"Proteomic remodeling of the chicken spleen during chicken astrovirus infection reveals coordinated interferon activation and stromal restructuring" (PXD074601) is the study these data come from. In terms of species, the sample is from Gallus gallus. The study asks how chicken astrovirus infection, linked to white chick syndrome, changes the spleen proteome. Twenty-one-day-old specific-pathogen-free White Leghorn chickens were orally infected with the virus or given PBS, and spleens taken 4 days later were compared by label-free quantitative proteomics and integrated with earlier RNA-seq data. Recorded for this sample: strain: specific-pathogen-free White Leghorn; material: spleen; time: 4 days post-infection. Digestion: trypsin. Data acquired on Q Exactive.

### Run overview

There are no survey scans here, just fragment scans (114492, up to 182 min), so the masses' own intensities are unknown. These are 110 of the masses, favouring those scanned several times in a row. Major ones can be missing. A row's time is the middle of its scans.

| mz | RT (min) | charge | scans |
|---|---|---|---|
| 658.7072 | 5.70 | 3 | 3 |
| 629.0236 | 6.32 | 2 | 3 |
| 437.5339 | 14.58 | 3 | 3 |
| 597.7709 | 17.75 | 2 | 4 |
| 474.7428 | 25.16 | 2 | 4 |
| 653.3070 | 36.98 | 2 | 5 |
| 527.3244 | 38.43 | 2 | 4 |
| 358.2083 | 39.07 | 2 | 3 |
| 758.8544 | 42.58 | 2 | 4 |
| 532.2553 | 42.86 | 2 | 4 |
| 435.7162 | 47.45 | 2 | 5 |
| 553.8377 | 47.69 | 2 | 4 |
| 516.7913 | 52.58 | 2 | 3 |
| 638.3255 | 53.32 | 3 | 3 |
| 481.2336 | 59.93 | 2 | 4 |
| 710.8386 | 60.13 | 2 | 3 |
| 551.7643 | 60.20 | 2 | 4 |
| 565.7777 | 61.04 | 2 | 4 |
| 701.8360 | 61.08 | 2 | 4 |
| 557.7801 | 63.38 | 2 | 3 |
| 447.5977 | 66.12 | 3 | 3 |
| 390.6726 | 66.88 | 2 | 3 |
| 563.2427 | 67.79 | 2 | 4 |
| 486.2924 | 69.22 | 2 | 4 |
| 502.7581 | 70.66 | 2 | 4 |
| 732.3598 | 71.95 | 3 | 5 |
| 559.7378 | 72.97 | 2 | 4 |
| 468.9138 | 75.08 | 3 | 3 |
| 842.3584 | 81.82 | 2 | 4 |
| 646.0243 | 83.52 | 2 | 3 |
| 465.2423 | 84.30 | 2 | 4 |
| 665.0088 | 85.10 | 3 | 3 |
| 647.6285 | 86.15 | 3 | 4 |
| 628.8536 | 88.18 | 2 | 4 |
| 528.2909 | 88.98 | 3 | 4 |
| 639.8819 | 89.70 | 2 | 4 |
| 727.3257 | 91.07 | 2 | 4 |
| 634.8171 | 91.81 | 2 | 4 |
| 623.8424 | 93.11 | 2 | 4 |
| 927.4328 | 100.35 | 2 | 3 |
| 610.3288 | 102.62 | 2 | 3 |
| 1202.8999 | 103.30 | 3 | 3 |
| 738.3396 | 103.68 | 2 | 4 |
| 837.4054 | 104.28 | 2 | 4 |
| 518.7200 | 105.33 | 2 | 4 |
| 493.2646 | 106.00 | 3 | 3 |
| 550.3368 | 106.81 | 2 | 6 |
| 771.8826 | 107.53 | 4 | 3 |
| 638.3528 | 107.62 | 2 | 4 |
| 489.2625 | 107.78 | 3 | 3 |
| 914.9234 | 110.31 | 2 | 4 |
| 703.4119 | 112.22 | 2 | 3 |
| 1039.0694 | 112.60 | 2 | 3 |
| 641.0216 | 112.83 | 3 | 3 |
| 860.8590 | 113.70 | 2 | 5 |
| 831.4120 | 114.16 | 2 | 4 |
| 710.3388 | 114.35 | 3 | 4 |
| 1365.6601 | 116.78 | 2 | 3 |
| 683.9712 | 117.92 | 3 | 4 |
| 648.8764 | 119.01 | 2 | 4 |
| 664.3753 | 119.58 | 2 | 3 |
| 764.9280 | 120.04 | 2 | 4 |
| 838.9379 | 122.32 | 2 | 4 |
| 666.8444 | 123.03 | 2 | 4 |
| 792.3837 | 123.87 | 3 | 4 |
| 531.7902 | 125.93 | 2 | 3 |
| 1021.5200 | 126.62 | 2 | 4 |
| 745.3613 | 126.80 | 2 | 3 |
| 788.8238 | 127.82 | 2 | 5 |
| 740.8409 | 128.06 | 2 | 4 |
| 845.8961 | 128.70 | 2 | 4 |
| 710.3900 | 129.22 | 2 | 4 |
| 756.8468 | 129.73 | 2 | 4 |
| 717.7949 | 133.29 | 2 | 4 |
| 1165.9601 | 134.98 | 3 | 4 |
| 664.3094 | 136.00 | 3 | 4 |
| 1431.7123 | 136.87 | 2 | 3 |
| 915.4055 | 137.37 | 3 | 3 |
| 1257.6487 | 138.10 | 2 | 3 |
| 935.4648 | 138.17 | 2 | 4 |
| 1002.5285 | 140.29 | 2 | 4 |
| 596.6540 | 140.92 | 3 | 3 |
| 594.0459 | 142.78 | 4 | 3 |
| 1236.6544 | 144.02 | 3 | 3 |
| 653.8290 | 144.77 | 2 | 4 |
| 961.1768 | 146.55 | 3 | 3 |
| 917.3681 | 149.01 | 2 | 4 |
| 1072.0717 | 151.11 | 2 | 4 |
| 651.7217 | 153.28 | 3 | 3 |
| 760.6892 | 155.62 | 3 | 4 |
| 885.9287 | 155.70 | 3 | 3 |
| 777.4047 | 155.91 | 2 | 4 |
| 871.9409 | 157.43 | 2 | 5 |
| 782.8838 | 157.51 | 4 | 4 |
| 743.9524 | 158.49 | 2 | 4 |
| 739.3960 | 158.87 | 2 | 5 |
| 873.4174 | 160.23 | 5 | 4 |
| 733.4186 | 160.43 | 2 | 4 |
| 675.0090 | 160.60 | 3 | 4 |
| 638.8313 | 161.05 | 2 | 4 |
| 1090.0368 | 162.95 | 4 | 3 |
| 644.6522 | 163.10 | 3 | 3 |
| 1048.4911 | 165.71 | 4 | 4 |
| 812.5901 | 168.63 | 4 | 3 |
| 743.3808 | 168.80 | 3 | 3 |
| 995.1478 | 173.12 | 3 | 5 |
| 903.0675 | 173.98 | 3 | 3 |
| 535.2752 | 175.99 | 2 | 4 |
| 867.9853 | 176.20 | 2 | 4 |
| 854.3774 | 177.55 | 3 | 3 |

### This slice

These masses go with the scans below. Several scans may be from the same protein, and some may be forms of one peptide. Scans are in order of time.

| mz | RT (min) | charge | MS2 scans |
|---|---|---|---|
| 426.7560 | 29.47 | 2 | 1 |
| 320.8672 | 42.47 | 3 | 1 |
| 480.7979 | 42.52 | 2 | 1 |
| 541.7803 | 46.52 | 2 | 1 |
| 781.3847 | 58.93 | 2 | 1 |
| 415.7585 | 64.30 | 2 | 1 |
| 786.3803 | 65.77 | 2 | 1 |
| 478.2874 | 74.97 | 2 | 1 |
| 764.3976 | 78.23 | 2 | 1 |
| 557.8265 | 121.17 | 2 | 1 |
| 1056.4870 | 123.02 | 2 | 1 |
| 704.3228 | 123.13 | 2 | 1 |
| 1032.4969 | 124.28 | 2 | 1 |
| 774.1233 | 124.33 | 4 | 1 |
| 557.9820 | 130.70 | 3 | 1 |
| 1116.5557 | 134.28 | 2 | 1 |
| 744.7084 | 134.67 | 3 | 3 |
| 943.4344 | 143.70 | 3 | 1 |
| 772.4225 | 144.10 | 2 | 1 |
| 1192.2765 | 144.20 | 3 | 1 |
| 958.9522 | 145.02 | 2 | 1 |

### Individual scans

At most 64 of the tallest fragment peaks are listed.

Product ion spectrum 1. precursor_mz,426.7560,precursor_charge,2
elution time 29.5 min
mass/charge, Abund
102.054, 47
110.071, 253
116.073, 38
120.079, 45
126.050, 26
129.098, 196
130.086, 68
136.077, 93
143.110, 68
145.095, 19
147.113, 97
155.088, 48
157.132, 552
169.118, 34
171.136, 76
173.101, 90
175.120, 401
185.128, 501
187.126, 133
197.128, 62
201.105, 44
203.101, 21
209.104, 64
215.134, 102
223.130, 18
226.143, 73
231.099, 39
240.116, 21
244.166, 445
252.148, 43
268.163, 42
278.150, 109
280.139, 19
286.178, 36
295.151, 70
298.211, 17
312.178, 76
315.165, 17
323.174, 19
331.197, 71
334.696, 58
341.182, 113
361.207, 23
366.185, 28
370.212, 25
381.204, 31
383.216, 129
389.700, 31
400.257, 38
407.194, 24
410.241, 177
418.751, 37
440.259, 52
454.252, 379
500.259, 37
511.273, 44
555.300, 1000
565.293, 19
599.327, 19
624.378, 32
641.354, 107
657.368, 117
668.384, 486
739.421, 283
Rank 1: LAITAAHR
Probability correct: 0.99
Other candidates: n/a
Peaks accounted for: 555.300 is y5; 157.132 is a2; 185.128 is b2; 668.384 is y6; 175.120 is y1; 454.252 is y4; 739.421 is y7; 110.071 is imm. H; 383.216 is y3; 278.150 is y5(2+); 312.178 is y2; 295.151 is y2-NH3; 209.104 is internal AH; 334.696 is y6(2+); 268.163 is internal AIT-H2O; 286.178 is internal AIT; 366.185 is y3-NH3; 370.212 is y7(2+); 361.207 is y7-H2O(2+); 280.139 is internal AAH; 298.211 is b3

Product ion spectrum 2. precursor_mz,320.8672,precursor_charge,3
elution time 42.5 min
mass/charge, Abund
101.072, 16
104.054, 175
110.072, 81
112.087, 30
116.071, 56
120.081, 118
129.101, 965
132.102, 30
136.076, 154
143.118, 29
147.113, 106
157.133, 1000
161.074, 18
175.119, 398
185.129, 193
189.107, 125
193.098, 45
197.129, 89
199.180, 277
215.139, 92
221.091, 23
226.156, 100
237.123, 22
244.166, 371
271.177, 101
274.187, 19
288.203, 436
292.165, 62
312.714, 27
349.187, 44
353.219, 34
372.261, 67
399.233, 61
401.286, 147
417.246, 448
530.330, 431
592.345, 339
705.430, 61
Rank 1: ALALGYKPK
Probability correct: 0.99
Other candidates: n/a
Peaks accounted for: 157.133 is a2; 129.101 is y1-H2O; 244.166 is y2; 592.345 is y5; 185.129 is b2; 136.076 is imm. Y; 147.113 is y1; 226.156 is y2-H2O; 372.261 is y3; 705.430 is y6; 399.233 is b8-NH3(2+); 349.187 is internal GYK; 353.219 is y6(2+)

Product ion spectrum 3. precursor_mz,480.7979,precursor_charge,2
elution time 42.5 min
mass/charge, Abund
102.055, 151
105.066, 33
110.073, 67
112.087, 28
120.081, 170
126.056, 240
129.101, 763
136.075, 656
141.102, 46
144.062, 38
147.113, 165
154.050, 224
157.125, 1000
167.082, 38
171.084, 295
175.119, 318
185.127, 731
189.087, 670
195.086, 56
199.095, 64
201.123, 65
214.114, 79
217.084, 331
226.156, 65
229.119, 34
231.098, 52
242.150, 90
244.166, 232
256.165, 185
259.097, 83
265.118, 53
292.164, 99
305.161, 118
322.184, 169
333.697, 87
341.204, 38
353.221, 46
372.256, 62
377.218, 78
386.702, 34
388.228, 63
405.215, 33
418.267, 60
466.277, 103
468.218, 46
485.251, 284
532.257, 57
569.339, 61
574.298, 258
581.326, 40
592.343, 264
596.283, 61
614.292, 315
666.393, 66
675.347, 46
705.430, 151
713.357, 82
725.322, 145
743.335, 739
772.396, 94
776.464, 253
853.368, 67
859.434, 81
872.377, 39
The same neutral mass as scan 2, in a different charge state and at about the same time. Shared peaks include that scan's b2, y1, y2, y3, y5, y6 and y6(2+).
Rank 1: ALALGYKPK
Probability correct: 0.99
Other candidates: n/a
Peaks accounted for: 129.101 is y1-H2O; 185.127 is b2; 136.075 is imm. Y; 592.343 is y5; 776.464 is y7; 244.166 is y2; 256.165 is b3; 147.113 is y1; 705.430 is y6; 242.150 is internal ALG; 226.156 is y2-H2O; 372.256 is y3; 353.221 is y6(2+); 405.215 is internal ALGY

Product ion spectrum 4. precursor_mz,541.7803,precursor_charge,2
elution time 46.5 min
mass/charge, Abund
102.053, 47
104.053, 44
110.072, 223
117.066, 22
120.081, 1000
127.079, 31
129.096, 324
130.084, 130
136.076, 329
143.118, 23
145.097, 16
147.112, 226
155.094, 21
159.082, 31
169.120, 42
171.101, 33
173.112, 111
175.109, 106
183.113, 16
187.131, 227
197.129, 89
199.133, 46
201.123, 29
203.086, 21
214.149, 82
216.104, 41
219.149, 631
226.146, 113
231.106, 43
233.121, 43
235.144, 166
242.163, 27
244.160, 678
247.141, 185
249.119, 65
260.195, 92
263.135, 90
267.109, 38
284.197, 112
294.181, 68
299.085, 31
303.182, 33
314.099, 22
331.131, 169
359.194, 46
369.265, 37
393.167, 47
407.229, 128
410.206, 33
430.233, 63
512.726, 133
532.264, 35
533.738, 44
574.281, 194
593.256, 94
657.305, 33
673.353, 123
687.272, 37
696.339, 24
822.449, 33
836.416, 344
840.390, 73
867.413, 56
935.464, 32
Rank 1: FVYVSQDPK
Probability correct: 0.98
Other candidates: n/a
Peaks accounted for: 120.081 is imm. F; 219.149 is a2; 836.416 is y7; 136.076 is imm. Y; 147.112 is y1; 574.281 is y5; 247.141 is b2; 130.084 is y1-NH3; 673.353 is y6; 359.194 is y3; 410.206 is b3

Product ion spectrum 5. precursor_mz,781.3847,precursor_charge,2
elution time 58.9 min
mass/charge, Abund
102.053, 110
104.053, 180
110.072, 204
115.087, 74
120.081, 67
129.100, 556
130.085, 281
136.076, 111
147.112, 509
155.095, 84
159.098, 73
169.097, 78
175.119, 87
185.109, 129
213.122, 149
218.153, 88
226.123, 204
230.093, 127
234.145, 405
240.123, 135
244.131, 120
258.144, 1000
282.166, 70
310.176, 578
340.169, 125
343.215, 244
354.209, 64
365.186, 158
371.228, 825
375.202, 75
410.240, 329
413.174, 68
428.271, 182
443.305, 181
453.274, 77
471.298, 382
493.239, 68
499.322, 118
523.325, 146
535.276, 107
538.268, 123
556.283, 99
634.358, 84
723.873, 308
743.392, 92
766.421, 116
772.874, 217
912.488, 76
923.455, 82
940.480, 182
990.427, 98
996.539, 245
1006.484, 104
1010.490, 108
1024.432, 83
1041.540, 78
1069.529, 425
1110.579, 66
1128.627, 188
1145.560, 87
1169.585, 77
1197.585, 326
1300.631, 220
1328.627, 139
Rank 1: DNGIRPSSLEQMSK
Probability correct: 0.99
Other candidates: n/a
Peaks accounted for: 147.112 is y1; 1069.529 is b10; 234.145 is y2; 1197.585 is b11; 723.873 is y13(2+); 130.085 is y1-NH3; 1300.631 is a12; 772.874 is p-NH3(2+); 940.480 is b9; 104.053 is imm. M; 365.186 is y3; 1328.627 is b12; 538.268 is b5-H2O; 1006.484 is y9; 556.283 is b5; 1145.560 is y10-NH3; 923.455 is b9-NH3; 1169.585 is a11; 912.488 is a9; 493.239 is y4

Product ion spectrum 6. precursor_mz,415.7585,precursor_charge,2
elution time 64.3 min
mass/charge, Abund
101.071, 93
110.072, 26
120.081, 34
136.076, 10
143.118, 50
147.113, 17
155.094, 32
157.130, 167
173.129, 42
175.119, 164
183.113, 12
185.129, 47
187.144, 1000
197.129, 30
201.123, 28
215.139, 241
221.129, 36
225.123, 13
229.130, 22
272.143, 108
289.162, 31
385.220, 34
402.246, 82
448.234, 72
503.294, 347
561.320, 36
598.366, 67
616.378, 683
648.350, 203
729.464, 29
Rank 1: TLLTLNR
Probability correct: 0.99
Other candidates: n/a
Peaks accounted for: 187.144 is a2; 616.378 is y5; 503.294 is y4; 215.139 is b2; 175.119 is y1; 402.246 is y3; 598.366 is y5-H2O; 385.220 is y3-NH3; 289.162 is y2; 197.129 is b2-H2O; 729.464 is y6

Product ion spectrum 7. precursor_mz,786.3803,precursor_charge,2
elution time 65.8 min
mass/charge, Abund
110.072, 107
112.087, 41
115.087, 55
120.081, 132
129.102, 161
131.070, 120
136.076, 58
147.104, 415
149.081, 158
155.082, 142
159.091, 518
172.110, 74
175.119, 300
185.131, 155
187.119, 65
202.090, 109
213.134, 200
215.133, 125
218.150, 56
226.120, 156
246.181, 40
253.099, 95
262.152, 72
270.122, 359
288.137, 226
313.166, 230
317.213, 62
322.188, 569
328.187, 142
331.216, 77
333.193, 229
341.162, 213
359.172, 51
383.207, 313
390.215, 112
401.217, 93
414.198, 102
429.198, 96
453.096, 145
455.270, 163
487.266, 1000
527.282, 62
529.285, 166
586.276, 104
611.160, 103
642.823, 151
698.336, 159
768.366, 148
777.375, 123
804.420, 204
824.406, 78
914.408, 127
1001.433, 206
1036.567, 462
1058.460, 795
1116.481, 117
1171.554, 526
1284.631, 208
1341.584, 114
Rank 1: WTLLGSSEGQNHSR
Probability correct: 0.99
Other candidates: n/a
Peaks accounted for: 1058.460 is y10; 1171.554 is y11; 159.091 is imm. W; 270.122 is b2-H2O; 383.207 is b3-H2O; 175.119 is y1; 288.137 is b2; 1284.631 is y12; 1001.433 is y9; 698.336 is y6; 642.823 is y12(2+); 914.408 is y8; 777.375 is p-H2O(2+); 110.072 is imm. H; 586.276 is y11(2+); 414.198 is y7(2+); 401.217 is b3; 262.152 is y2; 112.087 is imm. R-NH3

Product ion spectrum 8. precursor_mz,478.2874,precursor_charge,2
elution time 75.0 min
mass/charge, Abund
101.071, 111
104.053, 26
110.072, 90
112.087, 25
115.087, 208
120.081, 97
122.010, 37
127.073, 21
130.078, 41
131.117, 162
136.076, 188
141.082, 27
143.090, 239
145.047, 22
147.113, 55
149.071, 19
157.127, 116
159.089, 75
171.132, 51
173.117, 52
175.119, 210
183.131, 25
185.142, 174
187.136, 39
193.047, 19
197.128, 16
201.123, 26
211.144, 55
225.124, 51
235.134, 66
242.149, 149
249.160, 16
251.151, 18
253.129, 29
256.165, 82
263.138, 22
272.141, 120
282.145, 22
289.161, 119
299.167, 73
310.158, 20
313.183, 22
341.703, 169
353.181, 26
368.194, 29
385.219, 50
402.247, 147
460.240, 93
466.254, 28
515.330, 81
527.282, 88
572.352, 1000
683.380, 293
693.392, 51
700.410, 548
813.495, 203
Rank 1: AALQGLLNR
Probability correct: 0.99
Other candidates: n/a
Peaks accounted for: 572.352 is y5; 700.410 is y6; 683.380 is y6-NH3; 175.119 is y1; 115.087 is a2; 813.495 is y7; 242.149 is internal LQ; 402.247 is y3; 289.161 is y2; 101.071 is imm. Q; 256.165 is b3; 515.330 is y4; 385.219 is y3-NH3; 112.087 is imm. R-NH3

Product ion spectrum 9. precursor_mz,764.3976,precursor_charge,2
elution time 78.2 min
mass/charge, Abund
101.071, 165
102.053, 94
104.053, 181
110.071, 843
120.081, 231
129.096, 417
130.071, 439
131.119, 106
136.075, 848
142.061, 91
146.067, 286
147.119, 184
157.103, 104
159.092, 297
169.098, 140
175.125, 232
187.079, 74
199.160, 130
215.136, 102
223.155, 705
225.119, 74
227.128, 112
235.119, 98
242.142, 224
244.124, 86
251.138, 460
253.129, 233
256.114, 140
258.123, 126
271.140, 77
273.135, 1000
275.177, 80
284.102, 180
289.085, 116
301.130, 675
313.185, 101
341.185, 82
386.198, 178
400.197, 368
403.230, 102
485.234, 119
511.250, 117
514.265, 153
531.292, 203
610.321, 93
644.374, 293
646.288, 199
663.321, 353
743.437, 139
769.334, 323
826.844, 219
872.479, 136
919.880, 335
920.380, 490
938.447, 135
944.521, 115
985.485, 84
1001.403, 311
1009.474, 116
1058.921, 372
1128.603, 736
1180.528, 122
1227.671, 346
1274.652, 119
Rank 1: NWVGAQEVLQQQK
Probability correct: 0.99
Other candidates: n/a
Peaks accounted for: 273.135 is a2; 1128.603 is y10; 301.130 is b2; 400.197 is b3; 1227.671 is y11; 159.092 is imm. W; 644.374 is y5; 531.292 is y4; 284.102 is b2-NH3; 101.071 is imm. Q; 514.265 is y4-NH3; 743.437 is y6; 872.479 is y7; 403.230 is y3

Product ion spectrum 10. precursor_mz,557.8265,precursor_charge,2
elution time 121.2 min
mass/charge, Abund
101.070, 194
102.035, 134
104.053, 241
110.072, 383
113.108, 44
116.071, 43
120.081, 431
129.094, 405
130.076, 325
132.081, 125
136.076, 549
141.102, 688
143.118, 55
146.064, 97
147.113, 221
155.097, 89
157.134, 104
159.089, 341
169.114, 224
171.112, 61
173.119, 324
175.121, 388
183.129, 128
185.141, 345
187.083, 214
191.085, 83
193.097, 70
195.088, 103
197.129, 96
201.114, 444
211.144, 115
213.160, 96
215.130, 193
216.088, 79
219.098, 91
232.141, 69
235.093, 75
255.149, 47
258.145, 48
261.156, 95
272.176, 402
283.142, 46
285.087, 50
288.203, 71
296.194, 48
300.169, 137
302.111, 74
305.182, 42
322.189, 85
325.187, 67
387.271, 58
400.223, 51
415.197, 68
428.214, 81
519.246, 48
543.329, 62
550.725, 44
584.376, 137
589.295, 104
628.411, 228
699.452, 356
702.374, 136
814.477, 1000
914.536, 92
Rank 1: LWDAAGLVLR selected as M+1
Probability correct: 0.99
Other candidates: n/a
Peaks accounted for: 814.477 is y8; 272.176 is a2; 175.121 is y1; 699.452 is y7; 159.089 is imm. W; 628.411 is y6; 300.169 is b2; 288.203 is y2; 415.197 is b3; 387.271 is y3

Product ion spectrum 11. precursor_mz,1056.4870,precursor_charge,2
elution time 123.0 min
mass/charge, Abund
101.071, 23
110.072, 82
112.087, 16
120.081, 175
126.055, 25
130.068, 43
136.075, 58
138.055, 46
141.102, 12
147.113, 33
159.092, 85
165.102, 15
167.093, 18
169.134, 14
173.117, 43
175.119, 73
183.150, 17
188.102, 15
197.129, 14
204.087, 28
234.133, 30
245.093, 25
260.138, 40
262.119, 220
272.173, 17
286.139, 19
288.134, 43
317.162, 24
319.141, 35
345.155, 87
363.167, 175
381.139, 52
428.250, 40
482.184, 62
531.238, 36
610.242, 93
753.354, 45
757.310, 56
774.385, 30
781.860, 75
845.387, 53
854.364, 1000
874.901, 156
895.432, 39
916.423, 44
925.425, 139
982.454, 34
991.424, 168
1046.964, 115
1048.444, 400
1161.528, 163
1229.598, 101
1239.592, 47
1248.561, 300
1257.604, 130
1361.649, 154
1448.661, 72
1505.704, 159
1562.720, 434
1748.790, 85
Rank 1: FNTWGGSLSLGHPFGATGC[Methylthio]R selected as M+1
Probability correct: 0.99
Other candidates: n/a
Peaks accounted for: 854.364 is y8; 1562.720 is y16; 1048.444 is y10; 1248.561 is y12; 262.119 is b2; 120.081 is imm. F; 363.167 is b3; 991.424 is y9; 1161.528 is y11; 1505.704 is y15; 874.901 is y17(2+); 1361.649 is y13; 925.425 is y18(2+); 1257.604 is b12; 1046.964 is p-H2O(2+); 1229.598 is a12; 610.242 is y6; 345.155 is b3-H2O; 1748.790 is y17; 159.092 is imm. W; 110.072 is imm. H; 781.860 is y16(2+); 175.119 is y1; 1448.661 is y14; 482.184 is y4; 757.310 is y7; 845.387 is b8-H2O; 381.139 is y3; 1239.592 is b12-H2O; 753.354 is y15(2+); 916.423 is y18-H2O(2+); 288.134 is internal TW; 260.138 is internal TW-CO; 531.238 is b4-H2O; 982.454 is y19(2+); 245.093 is b2-NH3; 112.087 is imm. R-NH3

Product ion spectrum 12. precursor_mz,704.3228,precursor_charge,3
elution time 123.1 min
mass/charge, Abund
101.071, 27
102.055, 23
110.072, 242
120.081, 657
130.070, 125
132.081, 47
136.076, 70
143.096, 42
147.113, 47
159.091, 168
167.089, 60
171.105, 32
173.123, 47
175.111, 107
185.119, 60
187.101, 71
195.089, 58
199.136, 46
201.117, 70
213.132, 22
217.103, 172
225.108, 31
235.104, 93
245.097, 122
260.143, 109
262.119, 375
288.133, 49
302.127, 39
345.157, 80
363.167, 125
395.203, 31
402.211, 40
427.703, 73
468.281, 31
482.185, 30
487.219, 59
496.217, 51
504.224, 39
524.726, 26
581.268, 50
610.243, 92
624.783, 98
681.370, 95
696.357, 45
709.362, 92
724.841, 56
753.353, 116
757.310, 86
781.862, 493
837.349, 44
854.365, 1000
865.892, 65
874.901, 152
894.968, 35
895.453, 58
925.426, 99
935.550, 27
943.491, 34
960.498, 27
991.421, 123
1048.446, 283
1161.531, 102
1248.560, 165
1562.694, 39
Rank 1: FNTWGGSLSLGHPFGATGC[Methylthio]R
Probability correct: 0.99
Other candidates: n/a
Peaks accounted for: 854.365 is y8; 120.081 is imm. F; 781.862 is y16(2+); 262.119 is b2; 1048.446 is y10; 110.072 is imm. H; 159.091 is imm. W; 1248.560 is y12; 874.901 is y17(2+); 363.167 is b3; 991.421 is y9; 753.353 is y15(2+); 1161.531 is y11; 925.426 is y18(2+); 624.783 is y12(2+); 610.243 is y6; 757.310 is y7; 345.157 is b3-H2O; 865.892 is y17-H2O(2+); 195.089 is internal GH; 724.841 is y14(2+); 496.217 is y9(2+); 581.268 is y11(2+); 288.133 is internal TW; 395.203 is internal SLGH; 482.185 is y4; 524.726 is y10(2+)

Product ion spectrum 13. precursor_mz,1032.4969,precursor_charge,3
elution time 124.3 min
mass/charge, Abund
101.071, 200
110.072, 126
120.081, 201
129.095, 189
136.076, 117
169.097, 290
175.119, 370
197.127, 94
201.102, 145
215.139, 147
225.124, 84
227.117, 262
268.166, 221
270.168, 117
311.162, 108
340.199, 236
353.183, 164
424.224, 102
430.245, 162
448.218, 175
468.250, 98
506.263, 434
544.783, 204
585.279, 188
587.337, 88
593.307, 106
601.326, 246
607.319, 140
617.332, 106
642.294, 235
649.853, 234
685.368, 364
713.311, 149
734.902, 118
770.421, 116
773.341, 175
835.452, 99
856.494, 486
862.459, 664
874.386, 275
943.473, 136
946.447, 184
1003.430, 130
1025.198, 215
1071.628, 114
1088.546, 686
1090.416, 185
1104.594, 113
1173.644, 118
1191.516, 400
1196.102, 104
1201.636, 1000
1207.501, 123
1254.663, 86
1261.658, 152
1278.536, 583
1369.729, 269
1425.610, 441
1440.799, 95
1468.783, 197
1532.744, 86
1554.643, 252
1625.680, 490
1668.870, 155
Rank 1: IRPNYFAPELPAVAEFSTSETMGHSADR selected as M+2
Probability correct: 0.99
Other candidates: n/a
Peaks accounted for: 1201.636 is b10; 1088.546 is b9; 862.459 is b7; 1278.536 is y12; 1625.680 is y15; 1425.610 is y13; 1191.516 is y11; 175.119 is y1; 685.368 is b12(2+); 169.097 is internal AP; 874.386 is y8; 1369.729 is b12; 1554.643 is y14; 601.326 is b10(2+); 642.294 is y6; 649.853 is b11(2+); 268.166 is internal PAV; 544.783 is b9(2+); 120.081 is imm. F; 1468.783 is b13; 585.279 is y5; 448.218 is y4; 773.341 is y7; 1668.870 is b15; 713.311 is y13(2+); 943.473 is b17-NH3(2+); 1003.430 is y9; 110.072 is imm. H; 1173.644 is a10; 734.902 is b13(2+); 136.076 is imm. Y; 770.421 is b14(2+); 468.250 is internal PAVAE; 1440.799 is a13

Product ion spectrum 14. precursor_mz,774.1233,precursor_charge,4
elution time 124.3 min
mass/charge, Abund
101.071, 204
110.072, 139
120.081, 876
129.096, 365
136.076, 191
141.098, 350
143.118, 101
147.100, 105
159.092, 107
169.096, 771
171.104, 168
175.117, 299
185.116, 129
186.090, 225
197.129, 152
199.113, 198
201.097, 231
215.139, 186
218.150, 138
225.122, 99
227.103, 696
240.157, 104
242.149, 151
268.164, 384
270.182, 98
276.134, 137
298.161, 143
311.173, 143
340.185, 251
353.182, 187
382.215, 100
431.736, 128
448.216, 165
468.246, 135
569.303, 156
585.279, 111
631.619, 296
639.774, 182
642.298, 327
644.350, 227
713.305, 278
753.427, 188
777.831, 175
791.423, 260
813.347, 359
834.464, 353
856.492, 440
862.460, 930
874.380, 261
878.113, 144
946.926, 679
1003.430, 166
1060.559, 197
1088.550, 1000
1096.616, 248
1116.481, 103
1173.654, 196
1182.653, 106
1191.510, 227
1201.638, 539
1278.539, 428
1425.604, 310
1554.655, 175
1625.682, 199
Rank 1: IRPNYFAPELPAVAEFSTSETMGHSADR
Probability correct: 0.99
Other candidates: n/a
Peaks accounted for: 1088.550 is b9; 862.460 is b7; 120.081 is imm. F; 169.096 is internal AP; 227.103 is internal PE; 946.926 is y18(2+); 1201.638 is b10; 1278.539 is y12; 268.164 is internal PAV; 813.347 is y15(2+); 834.464 is a7; 642.298 is y6; 1425.604 is y13; 175.117 is y1; 631.619 is y18(3+); 713.305 is y13(2+); 874.380 is y8; 791.423 is b6; 340.185 is internal PEL; 1191.510 is y11; 644.350 is b5; 1625.682 is y15; 1060.559 is a9; 136.076 is imm. Y; 639.774 is y12(2+); 1554.655 is y14; 777.831 is y14(2+); 1003.430 is y9; 448.216 is y4; 242.149 is internal AVA; 110.072 is imm. H; 468.246 is internal PAVAE; 431.736 is b7(2+); 585.279 is y5

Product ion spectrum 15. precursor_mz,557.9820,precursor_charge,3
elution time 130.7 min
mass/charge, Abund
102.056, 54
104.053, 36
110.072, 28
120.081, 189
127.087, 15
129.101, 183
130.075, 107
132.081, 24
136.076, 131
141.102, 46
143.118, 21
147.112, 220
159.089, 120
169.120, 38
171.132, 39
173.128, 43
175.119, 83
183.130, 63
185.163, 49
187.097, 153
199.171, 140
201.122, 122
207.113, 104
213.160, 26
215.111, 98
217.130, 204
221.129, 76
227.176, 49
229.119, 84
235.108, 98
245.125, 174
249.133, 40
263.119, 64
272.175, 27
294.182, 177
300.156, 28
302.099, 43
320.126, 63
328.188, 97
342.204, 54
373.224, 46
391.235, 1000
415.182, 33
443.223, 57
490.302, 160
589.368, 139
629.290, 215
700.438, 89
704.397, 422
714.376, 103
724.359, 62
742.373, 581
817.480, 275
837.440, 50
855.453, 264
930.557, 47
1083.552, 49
Rank 1: KAQDEGLLLDVVPFK
Probability correct: 0.99
Other candidates: n/a
Peaks accounted for: 391.235 is y3; 742.373 is b7; 704.397 is y6; 817.480 is y7; 855.453 is b8; 147.112 is y1; 629.290 is b6; 120.081 is imm. F; 129.101 is y1-H2O; 294.182 is y2; 490.302 is y4; 589.368 is y5; 201.122 is internal LD-CO; 714.376 is a7; 328.188 is internal LDV; 229.119 is internal LD; 724.359 is b7-H2O; 443.223 is b4; 102.056 is imm. E; 342.204 is internal LLD; 837.440 is b8-H2O; 227.176 is internal LL; 1083.552 is b10; 930.557 is y8; 373.224 is y3-H2O; 302.099 is internal DEG; 415.182 is internal DEGL; 300.156 is internal EGL

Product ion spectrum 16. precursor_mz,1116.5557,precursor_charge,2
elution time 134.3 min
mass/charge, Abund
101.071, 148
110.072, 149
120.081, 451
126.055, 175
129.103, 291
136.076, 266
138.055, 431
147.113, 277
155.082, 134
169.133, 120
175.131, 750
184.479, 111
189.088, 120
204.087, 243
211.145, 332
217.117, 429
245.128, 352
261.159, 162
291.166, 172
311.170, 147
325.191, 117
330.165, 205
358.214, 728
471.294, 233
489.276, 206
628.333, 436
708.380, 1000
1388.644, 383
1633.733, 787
Rank 1: IPFLQSGTSYADLMPHDLAR
Probability correct: 0.90
Other candidates: n/a
Peaks accounted for: 708.380 is y6; 1633.733 is y15; 358.214 is b3; 120.081 is imm. F; 1388.644 is y12; 245.128 is internal PF; 211.145 is b2; 136.076 is imm. Y; 471.294 is b4; 261.159 is internal FL; 110.072 is imm. H; 101.071 is imm. Q; 189.088 is internal TS

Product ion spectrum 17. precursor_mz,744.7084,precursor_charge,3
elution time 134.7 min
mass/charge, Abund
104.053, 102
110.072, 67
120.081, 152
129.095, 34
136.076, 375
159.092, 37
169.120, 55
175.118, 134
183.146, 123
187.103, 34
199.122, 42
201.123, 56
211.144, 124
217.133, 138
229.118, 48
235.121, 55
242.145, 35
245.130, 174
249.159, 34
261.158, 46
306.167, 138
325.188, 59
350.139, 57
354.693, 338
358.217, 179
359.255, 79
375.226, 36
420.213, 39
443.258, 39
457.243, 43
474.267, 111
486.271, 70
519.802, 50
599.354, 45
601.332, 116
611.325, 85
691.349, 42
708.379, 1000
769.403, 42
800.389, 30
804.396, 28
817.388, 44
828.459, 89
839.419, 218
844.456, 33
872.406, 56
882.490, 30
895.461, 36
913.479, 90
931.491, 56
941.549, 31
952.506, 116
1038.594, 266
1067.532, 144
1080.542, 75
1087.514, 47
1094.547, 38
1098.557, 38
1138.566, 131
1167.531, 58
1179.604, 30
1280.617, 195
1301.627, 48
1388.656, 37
Same neutral mass as scan 16, at another charge and at about the same time. Recurring here: that scan's b2, y6 and y12.
Rank 1: IPFLQSGTSYADLMPHDLAR
Probability correct: 0.98
Other candidates: n/a
Peaks accounted for: 708.379 is y6; 136.076 is imm. Y; 354.693 is y6(2+); 839.419 is y7; 1280.617 is b12; 245.130 is internal PF; 120.081 is imm. F; 1067.532 is y9; 217.133 is internal PF-CO; 306.167 is y5(2+); 175.118 is y1; 1138.566 is y10; 211.144 is b2; 183.146 is a2; 952.506 is y8; 474.267 is y4; 104.053 is imm. M; 913.479 is b9-H2O; 611.325 is y5; 486.271 is internal PFLQ; 110.072 is imm. H; 201.123 is internal DL-CO; 931.491 is b9; 872.406 is y16-H2O(2+); 235.121 is internal PH; 229.118 is internal DL; 1301.627 is y11; 261.158 is internal FL; 599.354 is b5; 817.388 is y15(2+); 457.243 is y4-NH3; 691.349 is y6-NH3; 420.213 is y7(2+); 1094.547 is b10; 1388.656 is y12; 844.456 is b8

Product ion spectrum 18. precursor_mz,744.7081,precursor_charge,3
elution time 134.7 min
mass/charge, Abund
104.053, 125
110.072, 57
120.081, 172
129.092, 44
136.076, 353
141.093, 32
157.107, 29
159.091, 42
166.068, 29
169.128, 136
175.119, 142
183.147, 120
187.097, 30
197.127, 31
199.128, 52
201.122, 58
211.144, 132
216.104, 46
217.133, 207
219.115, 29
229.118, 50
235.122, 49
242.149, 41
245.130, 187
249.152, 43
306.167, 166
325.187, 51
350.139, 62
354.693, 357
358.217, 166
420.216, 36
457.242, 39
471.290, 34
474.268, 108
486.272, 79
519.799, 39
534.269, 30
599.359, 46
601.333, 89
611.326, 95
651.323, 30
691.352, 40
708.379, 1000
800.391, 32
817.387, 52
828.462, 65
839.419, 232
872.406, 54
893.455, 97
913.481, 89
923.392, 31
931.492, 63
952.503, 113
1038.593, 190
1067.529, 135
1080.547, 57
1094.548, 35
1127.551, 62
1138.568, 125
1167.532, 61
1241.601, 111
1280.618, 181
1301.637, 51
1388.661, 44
The same precursor as scan 17 and at about the same time. The peaks in common include that scan's y7, y7(2+), y8, y9, y10, y11, y12 and y15(2+).
Rank 1: IPFLQSGTSYADLMPHDLAR
Probability correct: 0.99
Other candidates: n/a
Peaks accounted for: 708.379 is y6; 354.693 is y6(2+); 136.076 is imm. Y; 839.419 is y7; 217.133 is internal PF-CO; 245.130 is internal PF; 1280.618 is b12; 120.081 is imm. F; 306.167 is y5(2+); 358.217 is b3; 175.119 is y1; 1067.529 is y9; 211.144 is b2; 1138.568 is y10; 104.053 is imm. M; 183.147 is a2; 952.503 is y8; 474.268 is y4; 611.326 is y5; 913.481 is b9-H2O; 486.272 is internal PFLQ; 931.492 is b9; 201.122 is internal DL-CO; 110.072 is imm. H; 872.406 is y16-H2O(2+); 817.387 is y15(2+); 1301.637 is y11; 229.118 is internal DL; 599.359 is b5; 1388.661 is y12; 242.149 is internal LQ; 691.352 is y6-NH3; 457.242 is y4-NH3; 420.216 is y7(2+); 1094.548 is b10; 534.269 is y9(2+); 651.323 is y11(2+); 157.107 is y1-H2O

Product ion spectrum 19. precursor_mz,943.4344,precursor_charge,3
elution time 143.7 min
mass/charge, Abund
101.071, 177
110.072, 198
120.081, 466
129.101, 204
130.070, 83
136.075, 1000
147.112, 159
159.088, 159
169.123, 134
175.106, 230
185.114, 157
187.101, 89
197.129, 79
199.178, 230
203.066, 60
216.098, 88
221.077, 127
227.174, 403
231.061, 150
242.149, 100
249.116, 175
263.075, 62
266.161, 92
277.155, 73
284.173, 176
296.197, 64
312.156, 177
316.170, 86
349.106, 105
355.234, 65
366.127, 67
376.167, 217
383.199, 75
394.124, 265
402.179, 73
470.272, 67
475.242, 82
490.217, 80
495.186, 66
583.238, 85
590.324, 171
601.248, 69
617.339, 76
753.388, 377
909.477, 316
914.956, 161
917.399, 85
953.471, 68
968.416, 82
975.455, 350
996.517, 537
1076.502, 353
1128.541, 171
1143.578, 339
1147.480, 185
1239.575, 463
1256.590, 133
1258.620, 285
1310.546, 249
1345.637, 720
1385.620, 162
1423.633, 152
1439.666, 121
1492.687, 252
Rank 1: LLC[Methylthio]VQWSPVDSDSIYTGADDFSVHK
Probability correct: 0.90
Other candidates: n/a
Peaks accounted for: 136.075 is imm. Y; 120.081 is imm. F; 1239.575 is y11; 227.174 is b2; 1076.502 is y10; 975.455 is y9; 199.178 is a2; 376.167 is b3; 129.101 is y1-H2O; 110.072 is imm. H; 101.071 is imm. Q; 312.156 is internal PVD; 284.173 is y2; 147.112 is y1; 1256.590 is b11-H2O; 1439.666 is y13; 266.161 is y2-H2O; 475.242 is b4; 968.416 is y18-NH3(2+); 490.217 is internal LC[Methylthio]VQ; 617.339 is y5; 402.179 is internal QWS; 601.248 is internal PVDSDS; 470.272 is y4

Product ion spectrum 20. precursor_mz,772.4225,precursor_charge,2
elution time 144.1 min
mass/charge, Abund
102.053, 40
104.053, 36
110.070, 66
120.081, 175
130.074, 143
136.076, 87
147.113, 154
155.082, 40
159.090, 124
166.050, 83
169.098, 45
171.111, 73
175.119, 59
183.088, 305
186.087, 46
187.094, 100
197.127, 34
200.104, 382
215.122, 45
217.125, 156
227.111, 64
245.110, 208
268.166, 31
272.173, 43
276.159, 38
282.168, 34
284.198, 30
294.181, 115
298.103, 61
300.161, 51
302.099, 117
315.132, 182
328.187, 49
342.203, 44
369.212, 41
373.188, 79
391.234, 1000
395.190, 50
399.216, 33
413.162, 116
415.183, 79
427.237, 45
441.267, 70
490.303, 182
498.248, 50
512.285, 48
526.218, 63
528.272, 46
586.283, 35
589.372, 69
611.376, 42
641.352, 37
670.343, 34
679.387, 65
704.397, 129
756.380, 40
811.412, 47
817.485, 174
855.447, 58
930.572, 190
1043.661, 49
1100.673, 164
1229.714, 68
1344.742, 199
Against scan 15, the neutral mass is about 128.09 Da lighter. Shared peaks include scan 15's y1, y2, y3, y4, y5, y6, y7 and y8. Shifted by that mass: scan 15's b4 to 315.132 (b3 here).
Rank 1: AQDEGLLLDVVPFK
Probability correct: 0.99
Other candidates: n/a
Peaks accounted for: 391.234 is y3; 200.104 is b2; 1344.742 is y12; 930.572 is y8; 315.132 is b3; 490.303 is y4; 120.081 is imm. F; 817.485 is y7; 1100.673 is y10; 147.113 is y1; 704.397 is y6; 302.099 is internal DEG; 294.181 is y2; 415.183 is internal DEGL; 171.111 is internal GL; 589.372 is y5; 1229.714 is y11; 298.103 is b3-NH3; 328.187 is internal LDV; 1043.661 is y9; 342.203 is internal LLD; 197.127 is internal VP; 284.198 is internal GLL

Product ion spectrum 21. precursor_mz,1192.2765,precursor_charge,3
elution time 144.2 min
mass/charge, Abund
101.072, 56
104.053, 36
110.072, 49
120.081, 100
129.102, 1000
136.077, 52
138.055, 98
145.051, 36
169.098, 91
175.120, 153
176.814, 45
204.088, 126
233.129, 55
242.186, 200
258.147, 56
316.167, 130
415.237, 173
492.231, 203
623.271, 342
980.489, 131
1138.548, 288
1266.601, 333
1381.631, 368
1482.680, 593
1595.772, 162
Rank 1: LKPAFVKPYGTVTAANSSFLTDGASAMLLMSEEK
Probability correct: 0.90
Other candidates: n/a
Peaks accounted for: 129.102 is y1-H2O; 1482.680 is y14; 1381.631 is y13; 623.271 is y5; 1266.601 is y12; 1138.548 is y10; 492.231 is y4; 242.186 is b2; 415.237 is internal PAFV; 1595.772 is y15; 980.489 is y8; 316.167 is internal PAF; 120.081 is imm. F; 169.098 is internal PA; 258.147 is y2-H2O; 136.077 is imm. Y; 104.053 is imm. M

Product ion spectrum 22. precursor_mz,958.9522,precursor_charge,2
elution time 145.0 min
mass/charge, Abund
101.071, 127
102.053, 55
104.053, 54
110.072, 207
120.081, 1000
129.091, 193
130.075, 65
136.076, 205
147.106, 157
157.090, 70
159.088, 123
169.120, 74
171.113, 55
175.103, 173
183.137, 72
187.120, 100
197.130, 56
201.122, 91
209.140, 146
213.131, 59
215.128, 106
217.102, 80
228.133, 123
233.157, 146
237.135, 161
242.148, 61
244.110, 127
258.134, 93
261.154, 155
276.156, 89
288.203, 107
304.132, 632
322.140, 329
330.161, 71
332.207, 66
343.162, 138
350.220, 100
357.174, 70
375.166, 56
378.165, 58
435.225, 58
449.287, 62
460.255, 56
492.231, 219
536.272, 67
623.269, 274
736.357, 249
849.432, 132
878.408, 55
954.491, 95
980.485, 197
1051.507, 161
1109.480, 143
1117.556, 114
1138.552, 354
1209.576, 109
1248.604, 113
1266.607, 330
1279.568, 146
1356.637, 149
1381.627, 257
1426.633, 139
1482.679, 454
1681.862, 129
Relative to scan 21, this peptide measures about 1657.92 Da lighter. The peaks in common include that scan's y4, y5, y8, y10, y12, y13 and y14.
Rank 1: SSFLTDGASAMLLMSEEK
Probability correct: 0.99
Other candidates: n/a
Peaks accounted for: 120.081 is imm. F; 304.132 is b3-H2O; 1482.679 is y14; 1138.552 is y10; 1266.607 is y12; 322.140 is b3; 623.269 is y5; 1381.627 is y13; 736.357 is y6; 492.231 is y4; 980.485 is y8; 1051.507 is y9; 849.432 is y7; 1248.604 is y12-H2O; 1209.576 is y11; 276.156 is y2; 536.272 is b5; 435.225 is b4; 104.053 is imm. M

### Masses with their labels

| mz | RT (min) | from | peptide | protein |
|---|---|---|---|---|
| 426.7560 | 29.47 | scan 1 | LAITAAHR | HADHB |
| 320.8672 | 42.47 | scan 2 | ALALGYKPK | HADHB |
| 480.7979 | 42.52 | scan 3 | ALALGYKPK | HADHB |
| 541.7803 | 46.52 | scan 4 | FVYVSQDPK | HADHB |
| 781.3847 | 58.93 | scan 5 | DNGIRPSSLEQMSK | HADHB |
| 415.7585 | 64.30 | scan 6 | TLLTLNR | HADHB |
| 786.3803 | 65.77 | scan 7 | WTLLGSSEGQNHSR | GEMIN5 |
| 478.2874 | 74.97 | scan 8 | AALQGLLNR | HADHB |
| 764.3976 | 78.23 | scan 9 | NWVGAQEVLQQQK | GEMIN5 |
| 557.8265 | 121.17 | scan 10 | LWDAAGLVLR selected as M+1 | GEMIN5 |
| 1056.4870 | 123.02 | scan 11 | FNTWGGSLSLGHPFGATGC[Methylthio]R selected as M+1 | HADHB |
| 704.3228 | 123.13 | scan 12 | FNTWGGSLSLGHPFGATGC[Methylthio]R | HADHB |
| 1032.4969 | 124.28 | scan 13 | IRPNYFAPELPAVAEFSTSETMGHSADR selected as M+2 | HADHB |
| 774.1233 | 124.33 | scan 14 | IRPNYFAPELPAVAEFSTSETMGHSADR | HADHB |
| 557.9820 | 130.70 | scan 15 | KAQDEGLLLDVVPFK | HADHB |
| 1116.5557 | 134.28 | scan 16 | IPFLQSGTSYADLMPHDLAR | HADHB |
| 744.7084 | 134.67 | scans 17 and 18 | IPFLQSGTSYADLMPHDLAR | HADHB |
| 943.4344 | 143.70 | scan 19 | LLC[Methylthio]VQWSPVDSDSIYTGADDFSVHK | GEMIN5 |
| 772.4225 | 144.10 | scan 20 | AQDEGLLLDVVPFK | HADHB |
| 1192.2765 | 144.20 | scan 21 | LKPAFVKPYGTVTAANSSFLTDGASAMLLMSEEK | HADHB |
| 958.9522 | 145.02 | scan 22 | SSFLTDGASAMLLMSEEK | HADHB |

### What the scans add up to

- Scans 1, 2, 3, 4, 5, 6, 8, 11, 12, 13, 14, 15, 16, 17, 18, 20, 21 and 22: 13 peptides of Trifunctional enzyme subunit beta, mitochondrial (HADHB, A0A8V0YB71). These scans cover residues 82-110, 202-208, 222-249, 274-288, 298-354, 360-368 and 437-464 of its 494 residues.
- Scans 7, 9, 10 and 19: 4 peptides of Gem nuclear organelle associated protein 5 (GEMIN5, A0A8V0YL91). These scans cover residues 86-95, 314-327, 680-704 and 1097-1109 of its 1541 residues.